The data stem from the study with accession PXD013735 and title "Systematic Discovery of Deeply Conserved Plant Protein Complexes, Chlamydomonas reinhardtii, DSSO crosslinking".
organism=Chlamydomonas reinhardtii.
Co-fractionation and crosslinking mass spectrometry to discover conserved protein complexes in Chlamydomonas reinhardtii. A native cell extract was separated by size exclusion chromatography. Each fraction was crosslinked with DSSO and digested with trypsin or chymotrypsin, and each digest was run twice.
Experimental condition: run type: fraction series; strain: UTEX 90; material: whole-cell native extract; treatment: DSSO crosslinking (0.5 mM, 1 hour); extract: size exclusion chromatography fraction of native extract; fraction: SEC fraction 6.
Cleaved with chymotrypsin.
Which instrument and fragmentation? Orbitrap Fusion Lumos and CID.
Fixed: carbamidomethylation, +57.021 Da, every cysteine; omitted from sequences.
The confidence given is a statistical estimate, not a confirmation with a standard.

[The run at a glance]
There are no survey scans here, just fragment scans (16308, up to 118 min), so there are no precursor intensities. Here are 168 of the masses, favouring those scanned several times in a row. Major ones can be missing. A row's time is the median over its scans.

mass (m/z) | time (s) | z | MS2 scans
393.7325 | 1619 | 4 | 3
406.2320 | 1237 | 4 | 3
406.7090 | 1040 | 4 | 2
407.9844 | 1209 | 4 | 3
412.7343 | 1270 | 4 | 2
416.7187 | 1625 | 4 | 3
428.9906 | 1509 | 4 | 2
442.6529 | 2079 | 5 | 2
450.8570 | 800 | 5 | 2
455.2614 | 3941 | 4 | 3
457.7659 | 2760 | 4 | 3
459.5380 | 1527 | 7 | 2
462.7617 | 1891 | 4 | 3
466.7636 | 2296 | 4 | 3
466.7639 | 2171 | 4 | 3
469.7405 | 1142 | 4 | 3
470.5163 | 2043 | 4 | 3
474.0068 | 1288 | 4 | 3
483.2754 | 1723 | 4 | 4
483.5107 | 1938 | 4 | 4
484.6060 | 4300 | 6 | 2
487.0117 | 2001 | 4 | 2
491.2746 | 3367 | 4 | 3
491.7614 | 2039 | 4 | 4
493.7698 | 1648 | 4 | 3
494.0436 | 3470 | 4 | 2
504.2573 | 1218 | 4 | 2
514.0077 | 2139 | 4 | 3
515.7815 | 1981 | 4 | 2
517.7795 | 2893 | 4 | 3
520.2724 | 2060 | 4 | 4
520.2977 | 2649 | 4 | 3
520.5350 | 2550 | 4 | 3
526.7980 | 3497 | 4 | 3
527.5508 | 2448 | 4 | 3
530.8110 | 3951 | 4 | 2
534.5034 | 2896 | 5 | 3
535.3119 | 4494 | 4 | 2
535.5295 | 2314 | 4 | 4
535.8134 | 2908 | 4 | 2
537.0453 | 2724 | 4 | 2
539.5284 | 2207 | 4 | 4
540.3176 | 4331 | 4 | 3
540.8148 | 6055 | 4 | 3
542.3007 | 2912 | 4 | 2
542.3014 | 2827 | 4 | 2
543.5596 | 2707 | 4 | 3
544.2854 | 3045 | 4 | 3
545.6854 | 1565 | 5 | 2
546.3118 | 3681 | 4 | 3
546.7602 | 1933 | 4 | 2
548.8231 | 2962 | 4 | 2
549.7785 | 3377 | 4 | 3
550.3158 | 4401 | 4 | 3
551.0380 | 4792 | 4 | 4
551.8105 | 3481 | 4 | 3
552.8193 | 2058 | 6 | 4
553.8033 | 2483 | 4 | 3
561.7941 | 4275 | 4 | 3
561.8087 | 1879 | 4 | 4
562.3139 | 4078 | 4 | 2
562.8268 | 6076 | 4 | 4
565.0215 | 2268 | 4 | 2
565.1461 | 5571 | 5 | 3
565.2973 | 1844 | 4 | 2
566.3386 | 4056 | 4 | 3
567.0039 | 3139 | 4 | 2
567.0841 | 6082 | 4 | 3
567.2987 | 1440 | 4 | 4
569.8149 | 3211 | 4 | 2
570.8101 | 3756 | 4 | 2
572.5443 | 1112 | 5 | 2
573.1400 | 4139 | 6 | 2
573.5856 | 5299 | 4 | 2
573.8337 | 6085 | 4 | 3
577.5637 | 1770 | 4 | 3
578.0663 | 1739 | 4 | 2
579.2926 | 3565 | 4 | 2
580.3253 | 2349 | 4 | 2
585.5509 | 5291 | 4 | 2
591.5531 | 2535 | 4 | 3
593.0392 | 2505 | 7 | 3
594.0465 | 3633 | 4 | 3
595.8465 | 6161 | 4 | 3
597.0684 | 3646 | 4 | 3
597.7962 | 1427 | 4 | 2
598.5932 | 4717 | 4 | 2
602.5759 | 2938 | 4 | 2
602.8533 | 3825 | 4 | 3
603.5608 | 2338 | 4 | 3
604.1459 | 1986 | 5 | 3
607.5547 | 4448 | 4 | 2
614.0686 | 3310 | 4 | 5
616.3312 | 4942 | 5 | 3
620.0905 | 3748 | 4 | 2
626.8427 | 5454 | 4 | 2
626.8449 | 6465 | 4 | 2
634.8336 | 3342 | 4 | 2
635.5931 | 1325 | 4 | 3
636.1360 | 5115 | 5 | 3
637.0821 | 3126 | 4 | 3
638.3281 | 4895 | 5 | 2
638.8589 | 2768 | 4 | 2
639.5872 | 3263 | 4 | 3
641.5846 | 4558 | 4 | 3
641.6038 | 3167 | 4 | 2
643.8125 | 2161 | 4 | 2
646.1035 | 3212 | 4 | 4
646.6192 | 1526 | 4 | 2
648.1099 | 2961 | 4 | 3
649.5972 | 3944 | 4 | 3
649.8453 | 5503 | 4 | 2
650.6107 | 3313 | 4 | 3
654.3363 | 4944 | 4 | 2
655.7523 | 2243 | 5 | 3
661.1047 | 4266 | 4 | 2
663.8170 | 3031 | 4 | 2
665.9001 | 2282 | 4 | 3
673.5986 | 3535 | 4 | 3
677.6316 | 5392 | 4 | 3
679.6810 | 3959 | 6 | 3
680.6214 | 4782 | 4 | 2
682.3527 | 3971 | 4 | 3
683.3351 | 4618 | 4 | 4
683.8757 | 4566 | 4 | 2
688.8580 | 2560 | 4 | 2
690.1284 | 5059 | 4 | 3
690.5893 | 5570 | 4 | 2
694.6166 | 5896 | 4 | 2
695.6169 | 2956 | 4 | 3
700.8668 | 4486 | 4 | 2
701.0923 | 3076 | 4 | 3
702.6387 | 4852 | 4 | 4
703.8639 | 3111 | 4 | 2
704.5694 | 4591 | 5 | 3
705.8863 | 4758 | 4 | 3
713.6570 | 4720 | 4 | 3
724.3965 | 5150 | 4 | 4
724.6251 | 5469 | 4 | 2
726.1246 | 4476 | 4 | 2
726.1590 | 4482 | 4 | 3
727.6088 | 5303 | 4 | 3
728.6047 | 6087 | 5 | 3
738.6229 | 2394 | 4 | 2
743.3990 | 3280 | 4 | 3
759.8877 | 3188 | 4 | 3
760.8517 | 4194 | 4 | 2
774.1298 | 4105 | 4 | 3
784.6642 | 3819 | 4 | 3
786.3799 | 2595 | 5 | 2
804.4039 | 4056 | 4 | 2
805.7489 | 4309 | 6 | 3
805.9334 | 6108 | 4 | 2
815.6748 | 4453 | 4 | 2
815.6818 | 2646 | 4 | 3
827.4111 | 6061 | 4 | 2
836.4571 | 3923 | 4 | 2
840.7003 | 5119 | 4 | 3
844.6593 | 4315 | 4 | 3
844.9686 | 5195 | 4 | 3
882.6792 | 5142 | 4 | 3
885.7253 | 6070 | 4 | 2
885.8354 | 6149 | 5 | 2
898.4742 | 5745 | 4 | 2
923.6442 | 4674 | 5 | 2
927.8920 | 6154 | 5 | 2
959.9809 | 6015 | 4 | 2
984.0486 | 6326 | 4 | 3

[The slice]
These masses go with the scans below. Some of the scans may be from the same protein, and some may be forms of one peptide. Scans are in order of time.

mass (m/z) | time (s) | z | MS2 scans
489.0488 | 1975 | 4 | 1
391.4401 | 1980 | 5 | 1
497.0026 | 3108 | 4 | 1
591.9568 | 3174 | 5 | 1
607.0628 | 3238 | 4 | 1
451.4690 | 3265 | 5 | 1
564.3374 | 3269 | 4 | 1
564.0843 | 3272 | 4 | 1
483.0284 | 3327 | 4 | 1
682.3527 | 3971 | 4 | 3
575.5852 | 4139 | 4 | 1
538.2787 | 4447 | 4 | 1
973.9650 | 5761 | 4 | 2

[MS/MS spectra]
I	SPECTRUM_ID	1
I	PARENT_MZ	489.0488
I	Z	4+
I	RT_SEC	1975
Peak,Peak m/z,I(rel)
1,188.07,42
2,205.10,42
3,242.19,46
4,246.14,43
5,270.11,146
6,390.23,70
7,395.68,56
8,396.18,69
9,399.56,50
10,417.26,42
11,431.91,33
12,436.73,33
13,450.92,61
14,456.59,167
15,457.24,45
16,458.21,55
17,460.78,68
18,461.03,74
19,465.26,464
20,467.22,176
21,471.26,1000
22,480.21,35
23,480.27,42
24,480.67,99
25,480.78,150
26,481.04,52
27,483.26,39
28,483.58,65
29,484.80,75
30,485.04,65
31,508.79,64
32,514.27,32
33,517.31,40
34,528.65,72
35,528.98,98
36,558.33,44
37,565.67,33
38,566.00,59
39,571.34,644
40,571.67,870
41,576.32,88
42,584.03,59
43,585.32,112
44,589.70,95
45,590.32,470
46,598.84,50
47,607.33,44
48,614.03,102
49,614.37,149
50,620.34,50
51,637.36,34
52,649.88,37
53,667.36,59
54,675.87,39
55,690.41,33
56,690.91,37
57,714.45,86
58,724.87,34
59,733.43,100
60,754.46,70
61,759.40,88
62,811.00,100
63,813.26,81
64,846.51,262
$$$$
Assignment: IKQVRNSGVVKVQAIKW (very likely, 90%)
Protein: Flagellar associated protein (CHLRE_02g077800v5, A0A2K3E0C1)
Peaks accounted for:
571.67: y15+++ 13C
571.34: y15+++
614.37: y16+++ 13C
614.03: y16+++
811.00: b15++
528.98: y14+++ 13C
484.80: prec-NH3++++
461.03: y16++++ 13C
528.65: y14+++
754.46: b14++
460.78: y16++++
242.19: b2
205.10: y1

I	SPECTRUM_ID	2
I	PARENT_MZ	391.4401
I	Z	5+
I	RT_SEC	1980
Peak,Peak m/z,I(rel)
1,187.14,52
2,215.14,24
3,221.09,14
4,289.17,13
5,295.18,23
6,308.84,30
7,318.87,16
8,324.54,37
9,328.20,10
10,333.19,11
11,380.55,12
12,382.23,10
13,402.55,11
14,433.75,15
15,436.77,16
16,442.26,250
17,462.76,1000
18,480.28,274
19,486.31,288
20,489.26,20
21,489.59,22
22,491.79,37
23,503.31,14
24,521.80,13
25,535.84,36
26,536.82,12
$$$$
Assignment: IKQVRNSGVVKVQAIKW (very likely, 90%)
Protein: Flagellar associated protein (CHLRE_02g077800v5, A0A2K3E0C1)
Peaks accounted for:
486.31: y8++
442.26: b8++
324.54: y8+++
491.79: b9++
535.84: y9++
295.18: b8+++
436.77: y7++
433.75: b8-NH3++
503.31: b14+++
333.19: y2
328.20: b9+++

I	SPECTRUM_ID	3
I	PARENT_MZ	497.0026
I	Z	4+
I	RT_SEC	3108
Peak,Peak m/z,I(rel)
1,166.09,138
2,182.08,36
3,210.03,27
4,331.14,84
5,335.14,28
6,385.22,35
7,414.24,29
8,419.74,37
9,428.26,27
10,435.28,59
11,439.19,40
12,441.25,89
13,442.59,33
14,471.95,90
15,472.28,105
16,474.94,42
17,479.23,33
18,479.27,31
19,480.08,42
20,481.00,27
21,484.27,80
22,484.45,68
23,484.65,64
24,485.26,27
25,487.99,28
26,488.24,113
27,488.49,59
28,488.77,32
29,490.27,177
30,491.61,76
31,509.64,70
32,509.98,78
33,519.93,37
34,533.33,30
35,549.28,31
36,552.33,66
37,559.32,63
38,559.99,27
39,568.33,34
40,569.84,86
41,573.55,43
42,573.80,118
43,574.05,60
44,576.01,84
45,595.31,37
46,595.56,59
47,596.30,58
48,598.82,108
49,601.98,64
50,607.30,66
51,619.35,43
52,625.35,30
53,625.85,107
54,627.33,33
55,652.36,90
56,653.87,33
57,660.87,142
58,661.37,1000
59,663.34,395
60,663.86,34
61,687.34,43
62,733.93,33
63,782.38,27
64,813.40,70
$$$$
Assignment: none found

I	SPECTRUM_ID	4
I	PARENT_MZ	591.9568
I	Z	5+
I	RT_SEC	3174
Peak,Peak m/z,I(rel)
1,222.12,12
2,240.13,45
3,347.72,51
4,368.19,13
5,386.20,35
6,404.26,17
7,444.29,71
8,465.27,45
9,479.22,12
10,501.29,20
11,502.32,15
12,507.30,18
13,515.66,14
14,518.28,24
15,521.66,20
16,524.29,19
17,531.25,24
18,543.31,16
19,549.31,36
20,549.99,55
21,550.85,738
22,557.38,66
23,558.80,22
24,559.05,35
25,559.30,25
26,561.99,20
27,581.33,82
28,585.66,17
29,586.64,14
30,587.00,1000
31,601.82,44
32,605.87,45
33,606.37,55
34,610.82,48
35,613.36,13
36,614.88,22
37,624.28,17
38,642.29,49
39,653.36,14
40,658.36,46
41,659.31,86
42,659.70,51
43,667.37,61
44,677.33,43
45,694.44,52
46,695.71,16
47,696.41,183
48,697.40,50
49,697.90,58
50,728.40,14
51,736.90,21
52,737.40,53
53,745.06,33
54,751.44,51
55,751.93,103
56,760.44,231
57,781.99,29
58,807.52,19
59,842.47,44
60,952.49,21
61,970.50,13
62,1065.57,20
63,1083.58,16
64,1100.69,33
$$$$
Assignment: SIRIGPVKSGINIKVPAAGSAANIQPKRL (toss-up, 60%)
Protein: Flagellar associated protein (CHLRE_02g077800v5, A0A2K3E0C1), if the peptide is right
Peaks accounted for:
697.90: y14++ 13C
606.37: b6-H2O
697.40: y14++
465.27: y14+++
781.99: b15++
521.66: b15+++
613.36: y12++

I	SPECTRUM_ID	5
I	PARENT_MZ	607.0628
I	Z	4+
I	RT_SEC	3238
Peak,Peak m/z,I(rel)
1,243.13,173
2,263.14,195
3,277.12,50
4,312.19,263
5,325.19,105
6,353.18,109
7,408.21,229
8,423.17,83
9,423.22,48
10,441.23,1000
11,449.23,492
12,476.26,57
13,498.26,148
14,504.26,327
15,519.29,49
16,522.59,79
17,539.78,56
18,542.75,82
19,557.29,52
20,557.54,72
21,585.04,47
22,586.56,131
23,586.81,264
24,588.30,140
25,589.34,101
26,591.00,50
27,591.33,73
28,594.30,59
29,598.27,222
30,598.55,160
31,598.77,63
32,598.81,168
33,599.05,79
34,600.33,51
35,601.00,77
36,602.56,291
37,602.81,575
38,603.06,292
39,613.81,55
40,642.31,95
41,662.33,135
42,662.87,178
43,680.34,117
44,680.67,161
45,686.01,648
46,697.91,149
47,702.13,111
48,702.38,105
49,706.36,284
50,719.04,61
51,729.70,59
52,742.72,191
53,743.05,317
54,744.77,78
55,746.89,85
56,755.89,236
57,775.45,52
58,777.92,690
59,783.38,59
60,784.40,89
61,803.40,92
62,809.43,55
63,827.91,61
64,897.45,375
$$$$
Assignment: QAAVARNM[Oxidation]NESLKVPEFRVSY (very likely, 90%)
Protein: Dihydrolipoamide acetyltransferase component of pyruvate dehydrogenase complex (CHLRE_03g158900v5, A0A2K3DW88)
Peaks accounted for:
686.01: y17+++
602.81: prec-NH3++++
449.23: y7++
897.45: y7
743.05: y19+++ 13C
603.06: prec-NH3++++ 13C
602.56: prec-H2O++++
706.36: b13-H2O++
755.89: b14-H2O++
742.72: y19+++
662.87: y11++
662.33: y16+++
353.18: b4-NH3
642.31: b12-H2O++
542.75: b10-NH3++
557.54: y19++++ 13C
719.04: y18+++
557.29: y19++++

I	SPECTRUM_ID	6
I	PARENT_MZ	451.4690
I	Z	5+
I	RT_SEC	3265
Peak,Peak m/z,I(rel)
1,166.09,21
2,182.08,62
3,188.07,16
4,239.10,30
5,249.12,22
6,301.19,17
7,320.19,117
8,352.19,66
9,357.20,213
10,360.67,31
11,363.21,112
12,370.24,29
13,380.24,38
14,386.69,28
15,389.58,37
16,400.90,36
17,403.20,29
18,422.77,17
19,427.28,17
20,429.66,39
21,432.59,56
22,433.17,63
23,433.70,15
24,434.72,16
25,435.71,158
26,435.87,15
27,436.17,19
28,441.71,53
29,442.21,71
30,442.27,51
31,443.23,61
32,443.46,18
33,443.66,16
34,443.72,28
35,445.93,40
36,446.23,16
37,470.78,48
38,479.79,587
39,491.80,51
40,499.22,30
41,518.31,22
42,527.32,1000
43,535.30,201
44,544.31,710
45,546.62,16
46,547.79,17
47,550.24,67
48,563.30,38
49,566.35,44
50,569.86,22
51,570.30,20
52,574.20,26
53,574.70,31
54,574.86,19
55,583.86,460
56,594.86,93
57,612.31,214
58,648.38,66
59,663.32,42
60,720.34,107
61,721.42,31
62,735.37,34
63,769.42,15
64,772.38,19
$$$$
Assignment: IKKVGDVLEAIEGGADKAKIAK (very likely, 90%)
Protein: Uncharacterized protein (CHLRE_13g567600v5, A8HRZ4)
Peaks accounted for:
527.32: b10++
544.31: y11++
479.79: y10++
583.86: b11++
535.30: y11-H2O++
320.19: y10+++
363.21: y11+++
648.38: b12++
432.59: b12+++
491.80: b9++
442.27: y9-H2O++
470.78: y10-H2O++
389.58: b11+++
400.90: y12+++
518.31: b10-H2O++
574.86: b11-H2O++
301.19: y9+++
427.28: b8++
422.77: y8++

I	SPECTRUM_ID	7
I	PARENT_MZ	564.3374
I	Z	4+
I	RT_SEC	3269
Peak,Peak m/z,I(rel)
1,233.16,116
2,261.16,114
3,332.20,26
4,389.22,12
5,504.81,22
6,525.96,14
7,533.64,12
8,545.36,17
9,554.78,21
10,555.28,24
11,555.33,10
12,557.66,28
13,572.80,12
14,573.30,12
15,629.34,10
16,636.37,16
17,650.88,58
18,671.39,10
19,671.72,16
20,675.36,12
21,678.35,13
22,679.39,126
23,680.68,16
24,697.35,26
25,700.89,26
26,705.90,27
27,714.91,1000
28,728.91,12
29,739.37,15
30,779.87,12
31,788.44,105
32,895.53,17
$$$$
Assignment: IKKVGDVLEAIEGGADKAKIAK at M+1 (toss-up, 55%)
Protein: Uncharacterized protein (CHLRE_13g567600v5, A8HRZ4), if the peptide is right
Peaks accounted for:
679.39: b20+++
700.89: y14++
671.72: y20+++ 13C
636.37: y13++
671.39: y20+++

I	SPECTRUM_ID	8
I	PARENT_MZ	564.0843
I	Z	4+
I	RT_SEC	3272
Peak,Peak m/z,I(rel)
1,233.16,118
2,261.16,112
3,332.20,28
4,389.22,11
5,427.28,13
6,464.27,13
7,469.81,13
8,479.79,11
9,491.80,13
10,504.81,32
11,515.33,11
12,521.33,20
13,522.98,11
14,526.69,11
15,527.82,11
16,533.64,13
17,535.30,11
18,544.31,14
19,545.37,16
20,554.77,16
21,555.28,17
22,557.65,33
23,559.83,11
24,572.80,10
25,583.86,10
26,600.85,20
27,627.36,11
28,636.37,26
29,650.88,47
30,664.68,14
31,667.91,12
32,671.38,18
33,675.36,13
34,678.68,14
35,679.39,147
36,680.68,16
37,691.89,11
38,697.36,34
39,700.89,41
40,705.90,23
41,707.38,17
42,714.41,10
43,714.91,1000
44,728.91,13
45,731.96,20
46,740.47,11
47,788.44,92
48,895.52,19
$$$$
Same neutral mass as scan 6, in a different charge state and at about the same time. Shared peaks include that scan's b8++, b9++, b11++, y10++ and y11++.
Assignment: IKKVGDVLEAIEGGADKAKIAK (very likely, 90%)
Protein: Uncharacterized protein (CHLRE_13g567600v5, A8HRZ4)
Peaks accounted for:
700.89: y14++
636.37: y13++
600.85: y12++
671.38: y20+++
544.31: y11++
491.80: b9++
427.28: b8++
479.79: y10++
559.83: prec-NH3++++
535.30: y11-H2O++
627.36: y13-H2O++
740.47: b7
691.89: y14-H2O++
583.86: b11++

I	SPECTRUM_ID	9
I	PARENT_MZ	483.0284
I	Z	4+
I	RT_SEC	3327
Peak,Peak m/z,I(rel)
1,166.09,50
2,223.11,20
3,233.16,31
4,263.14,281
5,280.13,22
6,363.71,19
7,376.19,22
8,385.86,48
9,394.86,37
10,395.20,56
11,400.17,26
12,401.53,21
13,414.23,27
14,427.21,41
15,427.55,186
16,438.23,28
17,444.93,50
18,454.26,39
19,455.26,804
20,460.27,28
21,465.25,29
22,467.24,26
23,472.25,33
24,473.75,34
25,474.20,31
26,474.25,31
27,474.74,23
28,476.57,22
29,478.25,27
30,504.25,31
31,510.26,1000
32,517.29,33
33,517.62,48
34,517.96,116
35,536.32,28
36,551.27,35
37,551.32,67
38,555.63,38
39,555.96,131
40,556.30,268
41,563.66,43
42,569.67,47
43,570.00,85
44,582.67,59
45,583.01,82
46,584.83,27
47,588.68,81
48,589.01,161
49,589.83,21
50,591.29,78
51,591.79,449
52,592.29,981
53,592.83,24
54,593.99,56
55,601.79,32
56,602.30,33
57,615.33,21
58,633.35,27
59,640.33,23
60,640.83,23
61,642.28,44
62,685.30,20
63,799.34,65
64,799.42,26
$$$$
Assignment: VADRRVIVPGDSLKVTGF (very likely, 90%)
Protein: Alpha-2-macroglobulin domain-containing protein (CHLRE_16g677205v5, A0A2K3CVV5)
Peaks accounted for:
589.01: b17+++ 13C
570.00: b16+++ 13C
588.68: b17+++
551.32: y5
166.09: y1
569.67: b16+++
460.27: b13+++
633.35: b12++
589.83: b11++
223.11: y2

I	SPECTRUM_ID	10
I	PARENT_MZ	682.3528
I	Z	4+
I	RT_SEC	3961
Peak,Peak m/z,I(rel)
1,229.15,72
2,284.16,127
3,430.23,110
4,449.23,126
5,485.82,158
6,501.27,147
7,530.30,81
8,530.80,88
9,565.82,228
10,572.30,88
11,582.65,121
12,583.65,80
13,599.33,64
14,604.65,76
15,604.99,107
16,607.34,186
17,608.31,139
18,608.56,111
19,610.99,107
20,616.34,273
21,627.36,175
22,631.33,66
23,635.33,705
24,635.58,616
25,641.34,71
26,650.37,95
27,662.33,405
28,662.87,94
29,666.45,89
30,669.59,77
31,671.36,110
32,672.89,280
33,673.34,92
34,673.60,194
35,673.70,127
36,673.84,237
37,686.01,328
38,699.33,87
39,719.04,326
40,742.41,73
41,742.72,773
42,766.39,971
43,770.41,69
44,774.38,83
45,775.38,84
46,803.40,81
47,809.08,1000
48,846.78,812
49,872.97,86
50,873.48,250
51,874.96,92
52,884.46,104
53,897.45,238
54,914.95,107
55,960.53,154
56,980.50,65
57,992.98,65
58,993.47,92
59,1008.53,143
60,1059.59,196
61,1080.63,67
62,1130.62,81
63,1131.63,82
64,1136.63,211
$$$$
Against scan 5, the neutral mass is about 301.16 Da heavier. The peaks in common include that scan's y7, y7++, y11++, y16+++, y18+++ and y19+++.
Assignment: STLQAAVARNM[Oxidation]NESLKVPEFRVSY (very likely, 90%)
Protein: Dihydrolipoamide acetyltransferase component of pyruvate dehydrogenase complex (CHLRE_03g158900v5, A0A2K3DW88)
Peaks accounted for:
809.08: y21+++
766.39: y20+++
846.78: y22+++
742.72: y19+++
635.33: y22++++
635.58: y22++++ 13C
662.33: y16+++
686.01: b19+++
719.04: y18+++
897.45: y7
501.27: b5
284.16: b3-H2O
449.23: y7++
430.23: b4
914.95: y15++
662.87: y11++
572.30: b6
742.41: b8

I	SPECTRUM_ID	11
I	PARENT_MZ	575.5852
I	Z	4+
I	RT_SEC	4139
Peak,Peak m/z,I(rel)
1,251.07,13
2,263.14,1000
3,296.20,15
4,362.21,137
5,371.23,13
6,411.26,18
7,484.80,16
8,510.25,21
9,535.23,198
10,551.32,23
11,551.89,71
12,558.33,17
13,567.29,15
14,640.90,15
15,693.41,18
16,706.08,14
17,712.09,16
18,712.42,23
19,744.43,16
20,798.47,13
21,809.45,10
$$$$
Assignment: VASLVADRRVIVPGDSLKVTGF (toss-up, 60%)
Protein: Alpha-2-macroglobulin domain-containing protein (CHLRE_16g677205v5, A0A2K3CVV5), if the peptide is right
Peaks accounted for:
551.32: y5
712.42: b21+++ 13C
744.43: y14++
712.09: b21+++
371.23: b4
809.45: b16-H2O++

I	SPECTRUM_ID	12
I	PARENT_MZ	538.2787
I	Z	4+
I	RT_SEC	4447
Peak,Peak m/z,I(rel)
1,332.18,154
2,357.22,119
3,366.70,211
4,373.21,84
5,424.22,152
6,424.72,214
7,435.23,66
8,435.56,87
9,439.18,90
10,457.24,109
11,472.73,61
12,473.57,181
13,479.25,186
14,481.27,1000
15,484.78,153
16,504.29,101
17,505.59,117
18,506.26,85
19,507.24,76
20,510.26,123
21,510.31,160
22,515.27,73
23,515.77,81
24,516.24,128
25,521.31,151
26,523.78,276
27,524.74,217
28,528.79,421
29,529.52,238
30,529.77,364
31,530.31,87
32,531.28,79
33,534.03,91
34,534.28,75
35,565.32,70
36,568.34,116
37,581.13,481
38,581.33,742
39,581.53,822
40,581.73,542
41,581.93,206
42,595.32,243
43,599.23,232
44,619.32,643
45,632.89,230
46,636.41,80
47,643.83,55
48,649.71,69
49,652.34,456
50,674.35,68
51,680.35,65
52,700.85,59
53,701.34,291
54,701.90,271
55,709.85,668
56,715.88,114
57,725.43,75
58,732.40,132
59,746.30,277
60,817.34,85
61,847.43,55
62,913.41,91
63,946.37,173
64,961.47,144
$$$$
Assignment: RSIFDIDNIDIGPERRAY (near certain, 99%)
Protein: Betaine lipid synthase (BTA1, Q6DN05)
Peaks accounted for:
481.27: y8++
709.85: y12++
619.32: b5
652.34: y11++
529.77: y9-H2O++
701.34: y12-NH3++
595.32: y10++
424.72: y7++
366.70: b6++
473.57: y12+++
424.22: b7++
961.47: b8
732.40: b6
357.22: b3
504.29: b4
534.03: prec-NH3++++
435.56: y11+++ 13C
534.28: prec-NH3++++ 13C
565.32: y4
435.23: y11+++
680.35: b12++
472.73: b8-NH3++
700.85: y12-H2O++
847.43: b7
643.83: y11-NH3++

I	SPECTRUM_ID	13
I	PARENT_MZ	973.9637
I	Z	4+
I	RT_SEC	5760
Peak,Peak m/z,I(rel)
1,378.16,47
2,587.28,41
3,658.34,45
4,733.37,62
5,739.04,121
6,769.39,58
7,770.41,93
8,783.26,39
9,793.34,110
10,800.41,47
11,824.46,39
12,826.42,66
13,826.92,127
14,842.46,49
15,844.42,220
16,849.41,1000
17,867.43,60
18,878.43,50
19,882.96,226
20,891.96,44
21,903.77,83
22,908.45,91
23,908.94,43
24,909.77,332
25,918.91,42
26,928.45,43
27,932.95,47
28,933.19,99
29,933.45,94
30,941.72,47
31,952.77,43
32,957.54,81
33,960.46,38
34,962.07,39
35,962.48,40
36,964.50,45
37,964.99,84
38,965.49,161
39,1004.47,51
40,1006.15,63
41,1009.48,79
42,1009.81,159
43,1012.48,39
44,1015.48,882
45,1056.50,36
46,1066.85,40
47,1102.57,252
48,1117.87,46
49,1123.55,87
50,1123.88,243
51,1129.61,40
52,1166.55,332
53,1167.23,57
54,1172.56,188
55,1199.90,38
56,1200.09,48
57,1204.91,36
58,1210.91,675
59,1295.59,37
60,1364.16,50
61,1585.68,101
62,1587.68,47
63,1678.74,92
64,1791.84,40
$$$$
Assignment: QDFVKPGSANQDPIFTNNKLPDGNEPGYPGGIFDPF (very likely, 90%)
Protein: Chlorophyll a-b binding protein, chloroplastic (LhcI-1, Q75VZ0)
Peaks accounted for:
849.41: y8
1015.48: b28+++
1210.91: b34+++
1166.55: y11
909.77: b25+++
1123.88: b32+++ 13C
1172.56: b11
739.04: b20+++
1678.74: y16
1123.55: b32+++
1364.16: b25++
378.16: y3
587.28: internal PGGIFD
1066.85: b30+++
1791.84: y17
1012.48: y9
960.46: y18++
1295.59: y12

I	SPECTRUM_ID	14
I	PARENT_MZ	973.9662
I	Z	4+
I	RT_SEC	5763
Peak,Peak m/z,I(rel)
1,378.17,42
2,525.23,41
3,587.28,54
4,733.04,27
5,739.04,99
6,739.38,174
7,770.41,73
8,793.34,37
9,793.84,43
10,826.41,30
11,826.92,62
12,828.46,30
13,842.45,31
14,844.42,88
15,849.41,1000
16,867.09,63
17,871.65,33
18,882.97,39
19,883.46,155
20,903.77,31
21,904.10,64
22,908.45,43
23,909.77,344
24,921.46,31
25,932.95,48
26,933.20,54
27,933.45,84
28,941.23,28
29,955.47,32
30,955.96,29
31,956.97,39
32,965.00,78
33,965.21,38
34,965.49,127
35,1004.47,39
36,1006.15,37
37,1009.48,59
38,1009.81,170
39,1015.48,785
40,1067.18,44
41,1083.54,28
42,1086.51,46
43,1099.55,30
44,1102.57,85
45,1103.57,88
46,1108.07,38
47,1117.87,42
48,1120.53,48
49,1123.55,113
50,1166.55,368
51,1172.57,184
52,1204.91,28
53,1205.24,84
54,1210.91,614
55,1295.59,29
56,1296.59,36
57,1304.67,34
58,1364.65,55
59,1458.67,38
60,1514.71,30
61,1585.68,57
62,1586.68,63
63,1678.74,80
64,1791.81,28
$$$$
Same precursor as scan 13 and at about the same time. Shared peaks include scan 13's b32+++, b34+++, y3, y8, y11, y12, y16 and y17.
Assignment: QDFVKPGSANQDPIFTNNKLPDGNEPGYPGGIFDPF (very likely, 90%)
Protein: Chlorophyll a-b binding protein, chloroplastic (LhcI-1, Q75VZ0)
Peaks accounted for:
849.41: y8
1015.48: b28+++
1210.91: b34+++
1166.55: y11
909.77: b25+++
1172.57: b11
739.38: b20+++ 13C
1123.55: b32+++
739.04: b20+++
1678.74: y16
587.28: internal PGGIFD
378.17: y3
525.23: y4
1108.07: b20++
1296.59: y12 13C
1099.55: b20-NH3++
1295.59: y12
1791.81: y17

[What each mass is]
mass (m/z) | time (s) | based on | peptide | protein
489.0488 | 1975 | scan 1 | IKQVRNSGVVKVQAIKW | Flagellar associated protein (A0A2K3E0C1)
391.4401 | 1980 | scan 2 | IKQVRNSGVVKVQAIKW | Flagellar associated protein (A0A2K3E0C1)
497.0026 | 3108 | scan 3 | not assigned | -
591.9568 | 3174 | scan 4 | SIRIGPVKSGINIKVPAAGSAANIQPKRL (uncertain) | Flagellar associated protein (A0A2K3E0C1), if the peptide is right
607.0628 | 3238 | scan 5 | QAAVARNM[Oxidation]NESLKVPEFRVSY | Dihydrolipoamide acetyltransferase component of pyruvate dehydrogenase complex (A0A2K3DW88)
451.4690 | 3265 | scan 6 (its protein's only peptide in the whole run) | IKKVGDVLEAIEGGADKAKIAK | Uncharacterized protein (A8HRZ4) (rests on one peptide)
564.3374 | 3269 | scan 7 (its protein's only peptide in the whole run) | IKKVGDVLEAIEGGADKAKIAK at M+1 (uncertain) | Uncharacterized protein (A8HRZ4), if the peptide is right (rests on one peptide)
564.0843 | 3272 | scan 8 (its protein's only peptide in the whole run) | IKKVGDVLEAIEGGADKAKIAK | Uncharacterized protein (A8HRZ4) (rests on one peptide)
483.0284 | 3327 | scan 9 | VADRRVIVPGDSLKVTGF | Alpha-2-macroglobulin domain-containing protein (A0A2K3CVV5)
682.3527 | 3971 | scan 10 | STLQAAVARNM[Oxidation]NESLKVPEFRVSY | Dihydrolipoamide acetyltransferase component of pyruvate dehydrogenase complex (A0A2K3DW88)
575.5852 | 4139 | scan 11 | VASLVADRRVIVPGDSLKVTGF (uncertain) | Alpha-2-macroglobulin domain-containing protein (A0A2K3CVV5), if the peptide is right
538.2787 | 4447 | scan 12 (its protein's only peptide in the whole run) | RSIFDIDNIDIGPERRAY | BTA1 (rests on one peptide)
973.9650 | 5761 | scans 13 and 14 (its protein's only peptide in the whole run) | QDFVKPGSANQDPIFTNNKLPDGNEPGYPGGIFDPF | LhcI-1 (rests on one peptide)

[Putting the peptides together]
- Scans 5 and 10: 2 peptides of Dihydrolipoamide acetyltransferase component of pyruvate dehydrogenase complex (CHLRE_03g158900v5, A0A2K3DW88). These scans cover residues 277-300 of its 494 residues.